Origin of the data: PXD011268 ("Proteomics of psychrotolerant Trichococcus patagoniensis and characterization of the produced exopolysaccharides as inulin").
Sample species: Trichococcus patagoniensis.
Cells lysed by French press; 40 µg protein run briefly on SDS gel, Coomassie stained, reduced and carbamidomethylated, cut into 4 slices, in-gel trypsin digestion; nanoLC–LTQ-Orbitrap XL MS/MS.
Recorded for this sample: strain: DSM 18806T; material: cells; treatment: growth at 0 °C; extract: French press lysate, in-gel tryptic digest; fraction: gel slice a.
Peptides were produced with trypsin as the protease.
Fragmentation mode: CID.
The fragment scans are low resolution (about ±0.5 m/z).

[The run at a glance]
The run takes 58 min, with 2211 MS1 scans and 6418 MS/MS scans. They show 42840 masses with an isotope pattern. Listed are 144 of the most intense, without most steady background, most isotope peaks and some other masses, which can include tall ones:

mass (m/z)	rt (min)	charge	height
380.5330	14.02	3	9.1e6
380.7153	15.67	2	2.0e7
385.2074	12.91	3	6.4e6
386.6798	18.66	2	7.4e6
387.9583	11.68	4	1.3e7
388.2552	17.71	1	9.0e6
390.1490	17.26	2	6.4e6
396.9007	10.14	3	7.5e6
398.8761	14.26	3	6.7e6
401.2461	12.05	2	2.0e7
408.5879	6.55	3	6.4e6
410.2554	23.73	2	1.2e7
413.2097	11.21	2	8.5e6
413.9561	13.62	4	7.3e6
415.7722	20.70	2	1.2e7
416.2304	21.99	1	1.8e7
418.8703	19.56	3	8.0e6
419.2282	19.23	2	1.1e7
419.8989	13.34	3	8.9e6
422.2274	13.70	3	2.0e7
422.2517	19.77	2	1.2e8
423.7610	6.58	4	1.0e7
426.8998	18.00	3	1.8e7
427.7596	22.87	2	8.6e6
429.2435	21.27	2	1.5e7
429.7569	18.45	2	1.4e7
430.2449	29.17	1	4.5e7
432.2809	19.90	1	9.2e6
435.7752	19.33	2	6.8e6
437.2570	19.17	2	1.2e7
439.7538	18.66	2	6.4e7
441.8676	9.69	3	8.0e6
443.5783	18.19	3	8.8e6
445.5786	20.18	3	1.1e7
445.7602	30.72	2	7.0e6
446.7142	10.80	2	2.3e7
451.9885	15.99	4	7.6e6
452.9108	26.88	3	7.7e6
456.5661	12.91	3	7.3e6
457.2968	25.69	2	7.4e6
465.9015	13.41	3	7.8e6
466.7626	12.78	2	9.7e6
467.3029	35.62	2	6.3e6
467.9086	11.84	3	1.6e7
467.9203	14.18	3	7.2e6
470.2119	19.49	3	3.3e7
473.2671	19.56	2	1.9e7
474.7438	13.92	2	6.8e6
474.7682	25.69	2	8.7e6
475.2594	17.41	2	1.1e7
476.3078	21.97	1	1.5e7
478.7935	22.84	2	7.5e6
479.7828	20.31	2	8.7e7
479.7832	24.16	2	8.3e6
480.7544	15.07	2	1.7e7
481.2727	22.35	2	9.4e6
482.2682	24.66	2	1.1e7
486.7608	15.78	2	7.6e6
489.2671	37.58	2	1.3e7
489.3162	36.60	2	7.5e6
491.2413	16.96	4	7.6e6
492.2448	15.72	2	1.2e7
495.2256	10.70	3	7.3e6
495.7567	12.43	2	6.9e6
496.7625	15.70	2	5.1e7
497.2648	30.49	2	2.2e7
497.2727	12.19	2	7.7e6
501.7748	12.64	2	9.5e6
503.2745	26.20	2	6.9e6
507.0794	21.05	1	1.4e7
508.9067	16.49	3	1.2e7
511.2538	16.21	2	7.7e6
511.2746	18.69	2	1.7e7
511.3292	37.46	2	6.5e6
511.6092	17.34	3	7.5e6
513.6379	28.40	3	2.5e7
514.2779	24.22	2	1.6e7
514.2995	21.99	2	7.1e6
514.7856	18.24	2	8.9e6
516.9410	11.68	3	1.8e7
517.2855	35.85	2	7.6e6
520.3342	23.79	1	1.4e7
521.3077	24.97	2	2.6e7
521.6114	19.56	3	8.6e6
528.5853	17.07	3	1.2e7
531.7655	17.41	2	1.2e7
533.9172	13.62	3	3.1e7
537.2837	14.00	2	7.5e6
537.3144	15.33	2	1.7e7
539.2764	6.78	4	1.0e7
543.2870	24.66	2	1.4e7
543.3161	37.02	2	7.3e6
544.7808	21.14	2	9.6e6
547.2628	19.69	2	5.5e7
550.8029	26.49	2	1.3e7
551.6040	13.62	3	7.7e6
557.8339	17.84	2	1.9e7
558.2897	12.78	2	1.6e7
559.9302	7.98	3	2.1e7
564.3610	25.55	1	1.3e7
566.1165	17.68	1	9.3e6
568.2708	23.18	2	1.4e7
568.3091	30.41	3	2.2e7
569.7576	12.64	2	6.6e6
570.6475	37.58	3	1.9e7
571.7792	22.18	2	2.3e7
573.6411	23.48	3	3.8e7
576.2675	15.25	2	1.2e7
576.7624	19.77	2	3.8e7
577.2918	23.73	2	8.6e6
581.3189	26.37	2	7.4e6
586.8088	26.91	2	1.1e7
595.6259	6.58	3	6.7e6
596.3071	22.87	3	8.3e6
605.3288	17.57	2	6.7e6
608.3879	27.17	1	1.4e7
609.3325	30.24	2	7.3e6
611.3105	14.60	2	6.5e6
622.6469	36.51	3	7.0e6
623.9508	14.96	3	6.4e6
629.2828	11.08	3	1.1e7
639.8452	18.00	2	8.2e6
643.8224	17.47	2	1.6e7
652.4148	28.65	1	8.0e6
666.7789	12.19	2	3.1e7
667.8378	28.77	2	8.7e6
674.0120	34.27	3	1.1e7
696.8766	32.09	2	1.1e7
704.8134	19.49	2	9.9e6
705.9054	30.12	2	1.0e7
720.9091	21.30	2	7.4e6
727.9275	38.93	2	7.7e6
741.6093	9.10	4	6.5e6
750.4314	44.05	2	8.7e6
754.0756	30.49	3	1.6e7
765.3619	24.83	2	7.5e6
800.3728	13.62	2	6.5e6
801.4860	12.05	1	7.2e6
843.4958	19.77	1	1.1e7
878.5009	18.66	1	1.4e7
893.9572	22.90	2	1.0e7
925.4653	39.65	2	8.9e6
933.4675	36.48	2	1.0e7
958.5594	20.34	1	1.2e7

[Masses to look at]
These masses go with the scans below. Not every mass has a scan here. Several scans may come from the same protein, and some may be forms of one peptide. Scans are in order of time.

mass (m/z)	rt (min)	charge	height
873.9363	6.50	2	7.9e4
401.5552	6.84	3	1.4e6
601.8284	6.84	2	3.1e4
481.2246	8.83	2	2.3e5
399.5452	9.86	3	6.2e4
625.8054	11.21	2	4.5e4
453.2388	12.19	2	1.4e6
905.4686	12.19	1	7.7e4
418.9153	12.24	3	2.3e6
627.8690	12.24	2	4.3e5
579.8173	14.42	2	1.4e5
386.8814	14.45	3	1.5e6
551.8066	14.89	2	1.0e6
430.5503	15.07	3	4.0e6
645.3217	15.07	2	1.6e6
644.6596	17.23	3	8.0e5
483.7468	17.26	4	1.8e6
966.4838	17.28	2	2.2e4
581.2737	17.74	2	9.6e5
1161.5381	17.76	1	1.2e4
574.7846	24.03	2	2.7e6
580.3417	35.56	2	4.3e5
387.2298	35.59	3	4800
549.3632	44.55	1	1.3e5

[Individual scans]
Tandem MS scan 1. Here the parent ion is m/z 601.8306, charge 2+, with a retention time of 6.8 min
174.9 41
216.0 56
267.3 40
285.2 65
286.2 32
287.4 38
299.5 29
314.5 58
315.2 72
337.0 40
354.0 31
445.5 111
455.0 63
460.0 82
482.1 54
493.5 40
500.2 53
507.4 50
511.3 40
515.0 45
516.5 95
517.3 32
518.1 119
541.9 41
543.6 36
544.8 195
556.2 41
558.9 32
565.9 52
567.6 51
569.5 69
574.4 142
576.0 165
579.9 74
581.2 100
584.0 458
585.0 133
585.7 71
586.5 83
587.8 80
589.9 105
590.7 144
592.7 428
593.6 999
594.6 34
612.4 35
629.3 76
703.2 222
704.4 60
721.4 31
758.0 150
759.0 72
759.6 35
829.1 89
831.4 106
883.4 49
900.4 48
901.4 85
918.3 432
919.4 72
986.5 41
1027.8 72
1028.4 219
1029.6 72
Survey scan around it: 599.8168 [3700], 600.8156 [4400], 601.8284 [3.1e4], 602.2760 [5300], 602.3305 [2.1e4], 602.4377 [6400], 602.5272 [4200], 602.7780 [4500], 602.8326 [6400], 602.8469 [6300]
Ions assigned:
- y1 +R, 174.9
- y5, 574.4
- y6 +E, 703.2
- y7 +K, 831.4
- y8 +S, 918.3
- y8²⁺, 460.0
- y9²⁺ +L, 516.5
- y10²⁺ +G, 544.8
- b5, 500.2
- b6 +E, 629.3
- b7 +E, 758.0
- b8 +A, 829.1
- b10 +AK, 1028.4
- y5-H2O, 556.2
- y8-NH3, 901.4
- b4-H2O, 354.0
- b5-H2O, 482.1
- b9-NH3, 883.4
- parent-H2O²⁺, 592.7
- parent-NH3²⁺, 593.6
- b7 13C, 759.0
- y8 13C, 919.4
- b10 13C, 1029.6
Candidate sequences:
1. NGLSKEEAAKR: 99%
Protein: P-type Ca(2+) transporter (C8U37_10563, A0A2T5IMW7)

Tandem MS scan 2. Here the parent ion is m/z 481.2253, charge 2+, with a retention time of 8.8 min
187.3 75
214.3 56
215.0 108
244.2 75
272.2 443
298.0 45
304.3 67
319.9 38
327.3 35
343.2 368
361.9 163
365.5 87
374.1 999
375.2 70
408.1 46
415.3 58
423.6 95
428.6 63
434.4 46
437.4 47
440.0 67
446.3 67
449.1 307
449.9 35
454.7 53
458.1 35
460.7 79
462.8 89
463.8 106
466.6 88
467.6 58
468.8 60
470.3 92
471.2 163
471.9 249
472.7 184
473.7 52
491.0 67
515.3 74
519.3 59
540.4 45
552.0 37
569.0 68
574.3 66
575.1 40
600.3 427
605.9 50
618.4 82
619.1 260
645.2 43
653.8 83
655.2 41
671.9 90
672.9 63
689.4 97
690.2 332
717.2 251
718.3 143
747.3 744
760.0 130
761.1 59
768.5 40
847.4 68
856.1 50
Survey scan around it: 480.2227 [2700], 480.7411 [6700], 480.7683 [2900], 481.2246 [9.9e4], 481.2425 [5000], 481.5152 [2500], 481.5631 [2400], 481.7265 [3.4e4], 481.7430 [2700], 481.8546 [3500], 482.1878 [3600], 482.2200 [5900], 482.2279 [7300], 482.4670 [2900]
Ions assigned:
- y2 +PR, 272.2
- y3 +A, 343.2
- y4 +Q, 471.2
- y5 +E, 600.3
- y6 +M(+15.99), 747.3
- y6²⁺, 374.1
- y7²⁺ +V, 423.6
- b2 +DV, 215.0
- b5 +M(+15.99)EQ, 619.1
- b6 +A, 690.2
Candidate sequences:
1. DVM(+15.99)EQAPR: 99%
Protein: P-type Ca(2+) transporter (C8U37_10563, A0A2T5IMW7)

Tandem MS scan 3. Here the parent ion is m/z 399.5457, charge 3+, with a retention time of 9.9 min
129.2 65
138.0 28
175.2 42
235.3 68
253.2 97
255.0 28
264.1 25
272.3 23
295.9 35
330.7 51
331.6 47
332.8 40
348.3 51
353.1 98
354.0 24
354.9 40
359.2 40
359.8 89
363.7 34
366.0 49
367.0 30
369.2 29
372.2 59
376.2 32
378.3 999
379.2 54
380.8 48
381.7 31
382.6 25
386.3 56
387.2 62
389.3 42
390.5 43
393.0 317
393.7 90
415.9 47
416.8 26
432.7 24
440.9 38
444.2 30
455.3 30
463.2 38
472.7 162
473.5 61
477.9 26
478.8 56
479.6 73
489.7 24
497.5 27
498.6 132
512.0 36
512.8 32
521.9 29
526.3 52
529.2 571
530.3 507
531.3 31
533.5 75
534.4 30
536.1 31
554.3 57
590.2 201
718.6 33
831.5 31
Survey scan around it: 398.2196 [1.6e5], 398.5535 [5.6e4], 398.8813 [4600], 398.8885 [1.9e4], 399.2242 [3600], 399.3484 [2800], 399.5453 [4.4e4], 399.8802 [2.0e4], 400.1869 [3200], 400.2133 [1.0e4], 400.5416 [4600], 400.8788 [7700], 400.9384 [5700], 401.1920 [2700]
Ions assigned:
- y1 +R, 175.2
- y2 +P, 272.3
- y3 +N, 386.3
- y5 +GM(+15.99), 590.2
- y6 +K, 718.6
- y6²⁺, 359.8
- y7 +I, 831.5
- y8²⁺ +L, 472.7
- b2 +HD, 253.2
- parent-H2O³⁺, 393.7
Candidate sequences:
1. HDLIKGM(+15.99)NPR: 99%
Protein: ATP-dependent DNA helicase (C8U37_10698, A0A2T5IMH2)

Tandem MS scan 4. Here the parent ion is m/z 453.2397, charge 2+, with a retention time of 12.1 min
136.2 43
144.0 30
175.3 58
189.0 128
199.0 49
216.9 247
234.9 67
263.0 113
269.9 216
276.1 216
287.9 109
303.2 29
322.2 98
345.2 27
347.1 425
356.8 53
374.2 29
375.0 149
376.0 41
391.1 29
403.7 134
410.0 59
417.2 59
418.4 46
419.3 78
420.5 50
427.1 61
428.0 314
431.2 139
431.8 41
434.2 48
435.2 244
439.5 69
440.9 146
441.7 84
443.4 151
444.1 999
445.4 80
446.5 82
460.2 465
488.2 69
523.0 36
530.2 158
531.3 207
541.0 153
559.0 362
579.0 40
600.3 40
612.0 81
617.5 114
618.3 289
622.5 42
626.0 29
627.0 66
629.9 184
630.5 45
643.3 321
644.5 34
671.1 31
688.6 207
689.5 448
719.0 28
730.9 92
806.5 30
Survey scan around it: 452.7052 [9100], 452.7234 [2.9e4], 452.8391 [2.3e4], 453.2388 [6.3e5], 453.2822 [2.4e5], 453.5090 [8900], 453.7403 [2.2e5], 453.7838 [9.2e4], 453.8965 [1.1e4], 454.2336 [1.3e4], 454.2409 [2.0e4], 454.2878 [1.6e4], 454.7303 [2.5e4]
Ions assigned:
- y2 +TR, 276.1
- y3 +A, 347.1
- y4 +I, 460.2
- y5 +A, 531.3
- y6 +S, 618.3
- y7 +A, 689.5
- y7²⁺, 345.2
- b2 +DT, 216.9
- b4 +AS, 375.0
- b6 +AI, 559.0
- y6-H2O, 600.3
- b2-H2O, 199.0
- b5-H2O, 428.0
- a2, 189.0
- parent-H2O²⁺, 444.1
- b4 13C, 376.0
Candidate sequences:
1. DTASAIATR: 99%
Protein: P-type Ca(2+) transporter (C8U37_10563, A0A2T5IMW7)

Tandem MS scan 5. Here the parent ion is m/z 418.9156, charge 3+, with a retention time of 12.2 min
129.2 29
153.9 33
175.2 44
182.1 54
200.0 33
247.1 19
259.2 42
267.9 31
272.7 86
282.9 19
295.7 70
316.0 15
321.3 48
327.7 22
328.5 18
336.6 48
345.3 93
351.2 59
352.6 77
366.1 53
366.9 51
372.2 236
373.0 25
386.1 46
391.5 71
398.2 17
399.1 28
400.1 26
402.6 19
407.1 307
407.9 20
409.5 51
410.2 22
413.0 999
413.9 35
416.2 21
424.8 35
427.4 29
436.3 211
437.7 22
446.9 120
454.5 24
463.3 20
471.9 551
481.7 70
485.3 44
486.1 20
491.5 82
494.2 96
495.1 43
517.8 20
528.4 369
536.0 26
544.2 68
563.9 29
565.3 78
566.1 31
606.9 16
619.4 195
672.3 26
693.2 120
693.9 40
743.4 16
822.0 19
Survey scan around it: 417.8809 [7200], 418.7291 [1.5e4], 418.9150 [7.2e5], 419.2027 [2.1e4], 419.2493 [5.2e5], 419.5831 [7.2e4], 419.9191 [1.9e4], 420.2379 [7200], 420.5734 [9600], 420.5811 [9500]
Ions assigned:
- y1 +R, 175.2
- y3 +GI, 345.3
- y4 +A, 416.2
- y5 +K, 544.2
- y5²⁺, 272.7
- y6 +Q, 672.3
- y7 +A, 743.4
- y7²⁺, 372.2
- y8²⁺ +Q, 436.3
- y9²⁺ +A, 471.9
- y10²⁺ +I, 528.4
- y11²⁺ +A, 563.9
- b2 +QA, 200.0
- b2-H2O, 182.1
- b5-H2O, 494.2
- b9-H2O²⁺, 446.9
- parent-H2O³⁺, 413.0
- b5-H2O 13C, 495.1
Candidate sequences:
1. QAIAQAQKAGIR: 99%
Protein: P-type Ca(2+) transporter (C8U37_10563, A0A2T5IMW7)

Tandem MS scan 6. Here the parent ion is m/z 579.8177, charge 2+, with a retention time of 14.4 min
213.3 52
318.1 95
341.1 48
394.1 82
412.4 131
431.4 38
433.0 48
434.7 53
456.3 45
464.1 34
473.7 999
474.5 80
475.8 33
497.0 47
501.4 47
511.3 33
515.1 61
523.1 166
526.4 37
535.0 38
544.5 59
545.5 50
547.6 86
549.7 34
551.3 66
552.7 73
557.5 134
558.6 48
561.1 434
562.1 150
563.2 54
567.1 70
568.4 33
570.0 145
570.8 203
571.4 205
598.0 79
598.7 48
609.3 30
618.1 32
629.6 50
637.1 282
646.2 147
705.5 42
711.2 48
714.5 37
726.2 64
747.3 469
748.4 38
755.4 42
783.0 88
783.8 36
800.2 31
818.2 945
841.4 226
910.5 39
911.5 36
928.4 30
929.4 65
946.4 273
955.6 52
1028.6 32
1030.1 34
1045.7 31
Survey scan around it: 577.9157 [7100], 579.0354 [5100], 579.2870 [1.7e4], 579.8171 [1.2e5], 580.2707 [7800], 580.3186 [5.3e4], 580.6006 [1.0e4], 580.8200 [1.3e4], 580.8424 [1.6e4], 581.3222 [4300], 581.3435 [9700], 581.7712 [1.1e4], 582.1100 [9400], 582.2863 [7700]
Ions assigned:
- y3 +NGK, 318.1
- y5 +QD, 561.1
- y6 +W, 747.3
- y7 +A, 818.2
- y8 +K, 946.4
- y8²⁺, 473.7
- y9²⁺ +V, 523.1
- b2 +IV, 213.3
- b3 +K, 341.1
- b4 +A, 412.4
- b7 +WQD, 841.4
- y8-H2O, 928.4
- y8-NH3, 929.4
- b4-H2O, 394.1
- parent-H2O²⁺, 570.8
- y5 13C, 562.1
- y6 13C, 748.4
Candidate sequences:
1. IVKAWQDNGK: 99%
Protein: P-type Ca(2+) transporter (C8U37_10563, A0A2T5IMW7)

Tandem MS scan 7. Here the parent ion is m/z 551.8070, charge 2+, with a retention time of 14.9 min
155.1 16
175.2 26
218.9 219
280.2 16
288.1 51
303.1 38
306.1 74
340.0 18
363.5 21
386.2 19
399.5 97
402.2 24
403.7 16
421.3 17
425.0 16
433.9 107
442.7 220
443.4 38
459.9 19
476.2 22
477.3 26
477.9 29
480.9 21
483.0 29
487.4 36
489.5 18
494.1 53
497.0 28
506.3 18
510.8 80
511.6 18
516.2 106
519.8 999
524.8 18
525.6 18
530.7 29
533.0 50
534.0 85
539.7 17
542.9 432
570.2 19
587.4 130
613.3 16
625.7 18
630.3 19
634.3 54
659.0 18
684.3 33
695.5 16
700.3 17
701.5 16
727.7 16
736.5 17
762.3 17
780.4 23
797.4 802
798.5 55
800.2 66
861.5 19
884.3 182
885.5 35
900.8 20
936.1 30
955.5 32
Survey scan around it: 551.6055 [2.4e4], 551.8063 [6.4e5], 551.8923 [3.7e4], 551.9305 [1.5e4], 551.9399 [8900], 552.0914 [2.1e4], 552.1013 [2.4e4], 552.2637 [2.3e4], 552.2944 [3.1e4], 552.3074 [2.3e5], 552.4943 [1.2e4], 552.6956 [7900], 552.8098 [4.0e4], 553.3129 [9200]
Ions assigned:
- y1 +R, 175.2
- y2 +K, 303.1
- y3 +V, 402.2
- y7, 797.4
- y7²⁺, 399.5
- y8 +S, 884.3
- y8²⁺, 442.7
- y9 +A, 955.5
- b2 +M(+15.99)A, 218.9
- b3 +S, 306.1
- b8, 800.2
- y7-NH3, 780.4
- y8-H2O²⁺, 433.9
- b3-H2O, 288.1
- b7-NH3, 684.3
- y4 or b5, 516.2
- y5 or b6, 587.4
- parent-H2O²⁺, 542.9
- y7 13C, 798.5
Candidate sequences:
1. M(+15.99)ASPLANVKR: 99%
Protein: P-type Ca(2+) transporter (C8U37_10563, A0A2T5IMW7)

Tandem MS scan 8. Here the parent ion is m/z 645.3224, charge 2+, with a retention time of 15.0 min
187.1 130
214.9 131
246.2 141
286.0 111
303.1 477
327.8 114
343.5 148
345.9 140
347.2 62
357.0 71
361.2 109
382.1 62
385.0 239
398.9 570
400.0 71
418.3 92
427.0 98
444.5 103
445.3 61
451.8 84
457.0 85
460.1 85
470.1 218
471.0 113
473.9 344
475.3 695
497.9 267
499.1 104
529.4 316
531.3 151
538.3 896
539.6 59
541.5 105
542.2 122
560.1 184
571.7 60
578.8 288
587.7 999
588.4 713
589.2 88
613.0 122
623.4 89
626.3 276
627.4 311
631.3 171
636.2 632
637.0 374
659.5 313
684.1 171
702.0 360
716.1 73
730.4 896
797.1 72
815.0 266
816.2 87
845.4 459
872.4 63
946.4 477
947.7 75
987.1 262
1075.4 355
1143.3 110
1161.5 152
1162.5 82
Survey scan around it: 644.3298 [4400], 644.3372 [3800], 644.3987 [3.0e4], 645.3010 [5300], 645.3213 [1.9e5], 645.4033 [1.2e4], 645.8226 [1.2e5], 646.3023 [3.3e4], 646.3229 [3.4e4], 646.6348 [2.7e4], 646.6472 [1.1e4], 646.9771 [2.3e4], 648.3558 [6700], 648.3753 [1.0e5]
Ions assigned:
- y2 +RK, 303.1
- y3 +D, 418.3
- y4 +G, 475.3
- y5 +L, 588.4
- y6 +A, 659.5
- y7 +A, 730.4
- y8 +D, 845.4
- y9 +T, 946.4
- y9²⁺, 473.9
- y10 +E, 1075.4
- y10²⁺, 538.3
- y11²⁺ +V, 587.7
- b2 +DV, 214.9
- b5 +ETD, 560.1
- b6 +A, 631.3
- b7 +A, 702.0
- b9 +LG, 872.4
- b11 +DR, 1143.3
- y2-NH3, 286.0
- b4-H2O, 427.0
- b5-H2O, 542.2
- b6-H2O, 613.0
- b7-H2O, 684.1
- b8-H2O, 797.1
- a2, 187.1
- parent-H2O²⁺, 636.2
Candidate sequences:
1. DVETDAALGDRK: 99%
Protein: P-type Ca(2+) transporter (C8U37_10563, A0A2T5IMW7)

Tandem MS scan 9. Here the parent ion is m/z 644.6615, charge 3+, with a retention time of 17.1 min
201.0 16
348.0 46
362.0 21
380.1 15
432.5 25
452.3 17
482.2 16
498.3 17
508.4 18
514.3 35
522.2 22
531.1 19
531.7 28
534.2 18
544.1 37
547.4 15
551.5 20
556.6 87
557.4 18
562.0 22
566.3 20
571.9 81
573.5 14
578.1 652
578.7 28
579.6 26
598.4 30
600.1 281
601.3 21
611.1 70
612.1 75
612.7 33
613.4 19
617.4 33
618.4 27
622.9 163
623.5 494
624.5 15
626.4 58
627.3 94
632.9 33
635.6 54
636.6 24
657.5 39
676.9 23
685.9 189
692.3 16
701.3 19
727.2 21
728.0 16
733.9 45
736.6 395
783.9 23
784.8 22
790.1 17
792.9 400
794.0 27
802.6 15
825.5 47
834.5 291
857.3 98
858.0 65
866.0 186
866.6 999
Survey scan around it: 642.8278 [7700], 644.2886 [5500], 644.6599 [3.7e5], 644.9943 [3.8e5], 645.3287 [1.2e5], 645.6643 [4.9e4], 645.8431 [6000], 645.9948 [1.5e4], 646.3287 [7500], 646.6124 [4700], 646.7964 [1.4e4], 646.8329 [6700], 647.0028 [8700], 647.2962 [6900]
Ions assigned:
- y11²⁺, 600.1
- y12²⁺ +D, 657.5
- y13²⁺ +G, 685.9
- y14²⁺ +T, 736.6
- y15²⁺ +I, 792.9
- y16²⁺ +M(+15.99), 866.6
- y16³⁺, 578.1
- b3 +TVM(+15.99), 348.0
- b10²⁺, 571.9
- y16-H2O²⁺, 857.3
Candidate sequences:
1. TVM(+15.99)ITGDHRDTASAIATR: 99%
Protein: P-type Ca(2+) transporter (C8U37_10563, A0A2T5IMW7)

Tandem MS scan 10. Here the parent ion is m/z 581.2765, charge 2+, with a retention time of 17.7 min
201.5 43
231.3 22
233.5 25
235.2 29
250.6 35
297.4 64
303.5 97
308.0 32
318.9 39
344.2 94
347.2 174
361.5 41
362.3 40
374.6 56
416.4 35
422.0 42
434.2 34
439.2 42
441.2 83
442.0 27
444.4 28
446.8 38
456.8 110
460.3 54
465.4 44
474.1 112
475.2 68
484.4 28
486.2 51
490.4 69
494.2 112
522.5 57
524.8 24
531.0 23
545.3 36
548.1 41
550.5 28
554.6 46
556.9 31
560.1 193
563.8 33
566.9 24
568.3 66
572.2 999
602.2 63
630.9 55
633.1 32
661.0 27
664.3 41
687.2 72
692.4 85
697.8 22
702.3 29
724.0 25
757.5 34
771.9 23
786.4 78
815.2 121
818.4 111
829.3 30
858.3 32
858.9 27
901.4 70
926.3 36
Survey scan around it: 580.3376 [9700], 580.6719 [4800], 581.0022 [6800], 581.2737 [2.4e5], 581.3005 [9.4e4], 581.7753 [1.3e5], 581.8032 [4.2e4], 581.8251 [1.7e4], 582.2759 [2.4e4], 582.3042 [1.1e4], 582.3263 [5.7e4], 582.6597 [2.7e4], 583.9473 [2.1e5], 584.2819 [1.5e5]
Against scan 8, this peptide measures about 128.09 Da lighter. Recurring here: that scan's b5 and b7. Moved by the same mass, divided by the ion's charge: scan 8's y4 to 347.2 (y3 here), y5 to 460.3 (y4 here), y7 to 602.2 (y6 here), y9 to 818.4 (y8 here), y10²⁺ to 474.1 (y9²⁺ here).
Ions assigned:
- y3 +GDR, 347.2
- y4 +L, 460.3
- y6 +AA, 602.2
- y8 +TD, 818.4
- y9²⁺ +E, 474.1
- b3 +DVE, 344.2
- b5 +TD, 560.1
- b7 +AA, 702.3
- b8 +L, 815.2
- parent-H2O²⁺, 572.2
Candidate sequences:
1. DVETDAALGDR: 98%
Protein: P-type Ca(2+) transporter (C8U37_10563, A0A2T5IMW7)

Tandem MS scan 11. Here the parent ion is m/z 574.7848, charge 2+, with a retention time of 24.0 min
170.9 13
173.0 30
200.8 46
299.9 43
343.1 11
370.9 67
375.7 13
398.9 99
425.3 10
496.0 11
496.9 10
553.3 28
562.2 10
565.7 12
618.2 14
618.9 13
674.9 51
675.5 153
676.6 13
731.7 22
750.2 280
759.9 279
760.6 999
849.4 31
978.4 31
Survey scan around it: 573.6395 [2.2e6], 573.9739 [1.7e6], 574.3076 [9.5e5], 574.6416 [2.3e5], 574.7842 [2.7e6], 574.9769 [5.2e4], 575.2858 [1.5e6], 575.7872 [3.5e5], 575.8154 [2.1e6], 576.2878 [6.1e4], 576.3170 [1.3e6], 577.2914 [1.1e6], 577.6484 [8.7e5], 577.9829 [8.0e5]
Ions assigned:
- y6, 750.2
- y7 +V, 849.4
- y8 +E, 978.4
- b2 +VA, 170.9
- b3 +E, 299.9
- b4 +V, 398.9
- b5 +P, 496.0
- a4, 370.9
Candidate sequences:
1. VAEVPFESDR: 90%
Protein: P-type Ca(2+) transporter (C8U37_10563, A0A2T5IMW7)

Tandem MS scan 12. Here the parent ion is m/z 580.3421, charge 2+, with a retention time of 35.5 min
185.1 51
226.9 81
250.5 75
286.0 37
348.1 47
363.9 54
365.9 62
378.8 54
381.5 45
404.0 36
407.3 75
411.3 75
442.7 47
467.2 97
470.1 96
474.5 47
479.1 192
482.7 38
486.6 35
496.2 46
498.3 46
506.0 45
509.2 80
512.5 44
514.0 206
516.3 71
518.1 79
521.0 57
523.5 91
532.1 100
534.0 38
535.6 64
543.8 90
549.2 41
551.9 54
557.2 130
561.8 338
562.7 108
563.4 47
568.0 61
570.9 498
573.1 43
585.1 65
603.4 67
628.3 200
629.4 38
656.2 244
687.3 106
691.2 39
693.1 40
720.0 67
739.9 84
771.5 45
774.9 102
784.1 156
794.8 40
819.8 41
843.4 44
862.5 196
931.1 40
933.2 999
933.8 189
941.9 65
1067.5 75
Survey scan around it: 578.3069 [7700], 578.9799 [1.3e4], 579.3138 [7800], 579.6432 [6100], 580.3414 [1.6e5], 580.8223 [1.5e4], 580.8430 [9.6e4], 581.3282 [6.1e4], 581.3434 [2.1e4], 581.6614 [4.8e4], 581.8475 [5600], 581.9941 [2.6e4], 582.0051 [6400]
Ions assigned:
- y5, 557.2
- y6 +A, 628.3
- y8 +SF, 862.5
- y9 +A, 933.2
- y9²⁺, 467.2
- y10²⁺ +L, 523.5
- b2 +LL, 226.9
- b5 +ASF, 532.1
- b6-H2O, 585.1
- parent-H2O²⁺, 570.9
- y6 13C, 629.4
Candidate sequences:
1. LLASFAPIEKA: 99%
Protein: ATP-dependent DNA helicase (C8U37_10698, A0A2T5IMH2)

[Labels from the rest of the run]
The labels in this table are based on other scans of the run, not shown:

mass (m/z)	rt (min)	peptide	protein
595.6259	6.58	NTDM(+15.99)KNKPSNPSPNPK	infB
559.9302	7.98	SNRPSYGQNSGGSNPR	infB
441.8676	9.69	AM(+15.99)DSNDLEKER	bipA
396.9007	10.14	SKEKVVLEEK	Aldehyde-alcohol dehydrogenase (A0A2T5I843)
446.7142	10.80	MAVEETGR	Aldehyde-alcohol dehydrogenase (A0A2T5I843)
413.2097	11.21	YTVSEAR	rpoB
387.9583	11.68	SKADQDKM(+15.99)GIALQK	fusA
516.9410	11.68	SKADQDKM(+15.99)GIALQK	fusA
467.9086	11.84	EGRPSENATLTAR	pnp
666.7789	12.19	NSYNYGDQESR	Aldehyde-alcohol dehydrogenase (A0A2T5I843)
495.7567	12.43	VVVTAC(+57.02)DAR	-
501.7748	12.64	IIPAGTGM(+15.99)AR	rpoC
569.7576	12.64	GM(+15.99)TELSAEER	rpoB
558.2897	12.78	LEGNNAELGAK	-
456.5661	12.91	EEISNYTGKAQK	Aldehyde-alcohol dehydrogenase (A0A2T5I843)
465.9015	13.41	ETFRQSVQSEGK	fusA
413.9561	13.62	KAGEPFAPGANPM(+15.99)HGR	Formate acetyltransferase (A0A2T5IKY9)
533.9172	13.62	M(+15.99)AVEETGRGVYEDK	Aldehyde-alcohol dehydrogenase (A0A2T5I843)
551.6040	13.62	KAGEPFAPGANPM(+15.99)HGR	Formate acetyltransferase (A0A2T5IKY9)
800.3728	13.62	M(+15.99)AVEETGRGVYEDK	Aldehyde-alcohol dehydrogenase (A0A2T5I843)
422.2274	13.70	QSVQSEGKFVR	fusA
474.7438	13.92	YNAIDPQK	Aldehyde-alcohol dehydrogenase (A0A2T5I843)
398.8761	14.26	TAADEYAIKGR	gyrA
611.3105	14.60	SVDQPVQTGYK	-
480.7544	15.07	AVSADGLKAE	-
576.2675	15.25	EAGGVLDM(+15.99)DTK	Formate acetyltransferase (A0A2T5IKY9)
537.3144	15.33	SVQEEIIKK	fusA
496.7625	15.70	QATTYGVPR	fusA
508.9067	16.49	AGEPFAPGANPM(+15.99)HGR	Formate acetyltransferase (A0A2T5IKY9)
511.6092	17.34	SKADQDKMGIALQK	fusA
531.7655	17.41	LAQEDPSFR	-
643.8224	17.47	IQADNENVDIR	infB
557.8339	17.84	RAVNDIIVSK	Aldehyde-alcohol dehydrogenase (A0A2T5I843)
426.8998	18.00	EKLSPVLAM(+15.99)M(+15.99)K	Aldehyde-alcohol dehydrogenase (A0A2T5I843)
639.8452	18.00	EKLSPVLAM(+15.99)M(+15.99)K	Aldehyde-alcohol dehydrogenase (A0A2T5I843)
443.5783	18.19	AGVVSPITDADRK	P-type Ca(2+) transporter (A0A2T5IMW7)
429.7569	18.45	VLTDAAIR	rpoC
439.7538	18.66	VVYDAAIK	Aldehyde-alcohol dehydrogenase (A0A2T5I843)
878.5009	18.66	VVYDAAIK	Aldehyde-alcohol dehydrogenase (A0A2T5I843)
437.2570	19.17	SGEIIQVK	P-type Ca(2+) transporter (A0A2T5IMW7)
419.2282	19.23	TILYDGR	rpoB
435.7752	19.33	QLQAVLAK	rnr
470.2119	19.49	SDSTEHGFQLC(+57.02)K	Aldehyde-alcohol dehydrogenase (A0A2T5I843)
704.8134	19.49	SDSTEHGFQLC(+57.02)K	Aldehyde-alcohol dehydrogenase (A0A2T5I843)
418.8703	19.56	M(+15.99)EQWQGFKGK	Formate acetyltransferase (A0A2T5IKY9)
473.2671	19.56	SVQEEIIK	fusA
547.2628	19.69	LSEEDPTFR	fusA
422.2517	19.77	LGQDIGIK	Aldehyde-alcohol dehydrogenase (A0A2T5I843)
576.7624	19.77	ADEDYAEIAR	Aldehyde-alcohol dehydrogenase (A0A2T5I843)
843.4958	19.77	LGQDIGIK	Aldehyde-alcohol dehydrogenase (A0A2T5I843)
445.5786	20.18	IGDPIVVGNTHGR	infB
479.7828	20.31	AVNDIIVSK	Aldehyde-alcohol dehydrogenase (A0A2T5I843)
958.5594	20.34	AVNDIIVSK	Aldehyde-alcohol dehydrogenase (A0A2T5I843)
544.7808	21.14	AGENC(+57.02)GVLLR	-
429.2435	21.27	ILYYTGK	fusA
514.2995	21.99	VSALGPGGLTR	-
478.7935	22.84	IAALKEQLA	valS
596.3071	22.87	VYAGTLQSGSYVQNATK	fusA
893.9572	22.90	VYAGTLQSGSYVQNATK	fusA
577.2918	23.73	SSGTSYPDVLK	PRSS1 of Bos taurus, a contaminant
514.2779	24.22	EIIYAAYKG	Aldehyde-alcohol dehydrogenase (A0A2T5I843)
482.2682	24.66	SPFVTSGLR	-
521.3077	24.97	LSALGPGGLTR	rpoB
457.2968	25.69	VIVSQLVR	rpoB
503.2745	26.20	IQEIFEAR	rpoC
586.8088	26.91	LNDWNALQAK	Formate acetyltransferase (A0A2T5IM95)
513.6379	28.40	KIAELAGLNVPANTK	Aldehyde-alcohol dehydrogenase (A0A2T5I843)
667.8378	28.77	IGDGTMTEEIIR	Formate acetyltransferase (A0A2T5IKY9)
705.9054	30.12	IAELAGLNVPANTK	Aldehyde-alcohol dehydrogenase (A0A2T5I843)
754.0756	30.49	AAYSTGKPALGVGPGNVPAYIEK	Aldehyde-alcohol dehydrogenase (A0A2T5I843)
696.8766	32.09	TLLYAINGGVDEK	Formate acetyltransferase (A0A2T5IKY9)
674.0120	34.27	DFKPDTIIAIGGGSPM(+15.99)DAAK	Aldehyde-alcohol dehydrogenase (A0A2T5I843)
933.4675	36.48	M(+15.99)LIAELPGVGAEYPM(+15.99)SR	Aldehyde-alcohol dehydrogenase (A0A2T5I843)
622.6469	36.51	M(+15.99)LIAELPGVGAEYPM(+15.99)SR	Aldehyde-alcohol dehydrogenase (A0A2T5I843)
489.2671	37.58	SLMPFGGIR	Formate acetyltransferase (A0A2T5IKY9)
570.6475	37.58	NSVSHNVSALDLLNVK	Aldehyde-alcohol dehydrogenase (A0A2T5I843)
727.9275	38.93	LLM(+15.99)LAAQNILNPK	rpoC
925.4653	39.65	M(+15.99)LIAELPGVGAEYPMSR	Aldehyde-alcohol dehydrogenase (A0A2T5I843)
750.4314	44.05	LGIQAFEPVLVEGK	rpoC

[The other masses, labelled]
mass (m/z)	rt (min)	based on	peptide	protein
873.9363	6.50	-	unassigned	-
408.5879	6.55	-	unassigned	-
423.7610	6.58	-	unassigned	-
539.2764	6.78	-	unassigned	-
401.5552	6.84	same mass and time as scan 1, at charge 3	NGLSKEEAAKR	P-type Ca(2+) transporter (A0A2T5IMW7)
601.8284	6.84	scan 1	NGLSKEEAAKR	P-type Ca(2+) transporter (A0A2T5IMW7)
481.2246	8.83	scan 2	DVM(+15.99)EQAPR	P-type Ca(2+) transporter (A0A2T5IMW7)
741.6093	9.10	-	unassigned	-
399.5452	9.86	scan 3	HDLIKGM(+15.99)NPR	ATP-dependent DNA helicase (A0A2T5IMH2)
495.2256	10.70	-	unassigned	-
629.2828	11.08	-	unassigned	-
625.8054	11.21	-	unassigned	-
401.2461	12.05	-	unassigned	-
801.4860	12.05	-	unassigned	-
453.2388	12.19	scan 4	DTASAIATR	P-type Ca(2+) transporter (A0A2T5IMW7)
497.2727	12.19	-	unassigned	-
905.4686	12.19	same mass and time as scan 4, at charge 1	DTASAIATR	P-type Ca(2+) transporter (A0A2T5IMW7)
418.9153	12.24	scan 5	QAIAQAQKAGIR	P-type Ca(2+) transporter (A0A2T5IMW7)
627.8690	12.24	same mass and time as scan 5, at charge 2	QAIAQAQKAGIR	P-type Ca(2+) transporter (A0A2T5IMW7)
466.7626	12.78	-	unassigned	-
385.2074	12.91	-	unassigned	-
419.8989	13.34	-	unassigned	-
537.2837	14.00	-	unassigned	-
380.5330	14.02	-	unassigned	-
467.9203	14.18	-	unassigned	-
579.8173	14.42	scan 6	IVKAWQDNGK	P-type Ca(2+) transporter (A0A2T5IMW7)
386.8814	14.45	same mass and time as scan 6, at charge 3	IVKAWQDNGK	P-type Ca(2+) transporter (A0A2T5IMW7)
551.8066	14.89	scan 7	M(+15.99)ASPLANVKR	P-type Ca(2+) transporter (A0A2T5IMW7)
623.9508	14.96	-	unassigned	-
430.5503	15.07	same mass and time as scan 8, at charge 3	DVETDAALGDRK	P-type Ca(2+) transporter (A0A2T5IMW7)
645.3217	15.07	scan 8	DVETDAALGDRK	P-type Ca(2+) transporter (A0A2T5IMW7)
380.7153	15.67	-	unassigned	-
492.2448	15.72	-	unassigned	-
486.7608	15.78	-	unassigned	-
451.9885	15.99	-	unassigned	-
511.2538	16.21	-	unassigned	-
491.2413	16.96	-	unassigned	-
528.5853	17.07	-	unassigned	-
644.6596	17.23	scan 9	TVM(+15.99)ITGDHRDTASAIATR	P-type Ca(2+) transporter (A0A2T5IMW7)
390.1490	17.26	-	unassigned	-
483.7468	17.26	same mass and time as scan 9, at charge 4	TVM(+15.99)ITGDHRDTASAIATR	P-type Ca(2+) transporter (A0A2T5IMW7)
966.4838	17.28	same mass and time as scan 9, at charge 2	TVM(+15.99)ITGDHRDTASAIATR	P-type Ca(2+) transporter (A0A2T5IMW7)
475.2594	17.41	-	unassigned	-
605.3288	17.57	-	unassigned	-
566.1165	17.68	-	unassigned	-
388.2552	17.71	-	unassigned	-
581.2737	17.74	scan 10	DVETDAALGDR	P-type Ca(2+) transporter (A0A2T5IMW7)
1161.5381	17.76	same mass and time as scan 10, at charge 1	DVETDAALGDR	P-type Ca(2+) transporter (A0A2T5IMW7)
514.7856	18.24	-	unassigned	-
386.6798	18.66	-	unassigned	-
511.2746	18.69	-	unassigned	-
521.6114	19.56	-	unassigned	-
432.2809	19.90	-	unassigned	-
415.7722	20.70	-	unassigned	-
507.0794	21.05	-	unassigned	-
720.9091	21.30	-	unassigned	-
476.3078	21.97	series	probably an ethoxylated polymer, one of a series with steps of C2H4O	-
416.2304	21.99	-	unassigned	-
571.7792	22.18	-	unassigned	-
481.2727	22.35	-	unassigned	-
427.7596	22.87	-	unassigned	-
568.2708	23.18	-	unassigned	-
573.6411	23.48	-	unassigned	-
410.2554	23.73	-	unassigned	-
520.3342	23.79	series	probably an ethoxylated polymer, one of a series with steps of C2H4O	-
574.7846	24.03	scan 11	VAEVPFESDR	P-type Ca(2+) transporter (A0A2T5IMW7)
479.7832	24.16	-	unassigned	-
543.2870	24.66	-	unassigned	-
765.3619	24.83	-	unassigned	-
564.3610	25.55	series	probably an ethoxylated polymer, one of a series with steps of C2H4O	-
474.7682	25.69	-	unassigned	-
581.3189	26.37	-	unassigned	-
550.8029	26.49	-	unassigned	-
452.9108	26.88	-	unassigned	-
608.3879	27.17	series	probably an ethoxylated polymer, one of a series with steps of C2H4O	-
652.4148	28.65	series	probably an ethoxylated polymer, one of a series with steps of C2H4O	-
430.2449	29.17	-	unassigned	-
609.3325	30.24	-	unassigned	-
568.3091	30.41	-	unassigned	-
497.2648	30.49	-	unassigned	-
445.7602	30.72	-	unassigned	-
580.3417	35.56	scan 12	LLASFAPIEKA	ATP-dependent DNA helicase (A0A2T5IMH2)
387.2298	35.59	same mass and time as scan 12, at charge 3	LLASFAPIEKA	ATP-dependent DNA helicase (A0A2T5IMH2)
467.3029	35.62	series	probably an ethoxylated polymer, one of a series with steps of C2H4O	-
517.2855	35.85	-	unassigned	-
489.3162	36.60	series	probably an ethoxylated polymer, one of a series with steps of C2H4O	-
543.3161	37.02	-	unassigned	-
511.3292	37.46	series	probably an ethoxylated polymer, one of a series with steps of C2H4O	-
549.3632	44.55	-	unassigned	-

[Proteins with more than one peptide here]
- Scans 1, 2, 4, 5, 6, 7, 8, 9, 10 and 11: 10 peptides of P-type Ca(2+) transporter (C8U37_10563, A0A2T5IMW7). These scans cover residues 27-37, 118-127, 185-196, 415-424, 528-557, 605-614 and 733-740 of its 890 residues.
- Scans 3 and 12: 2 peptides of ATP-dependent DNA helicase (C8U37_10698, A0A2T5IMH2). These scans cover residues 5-14 and 747-757 of its 757 residues.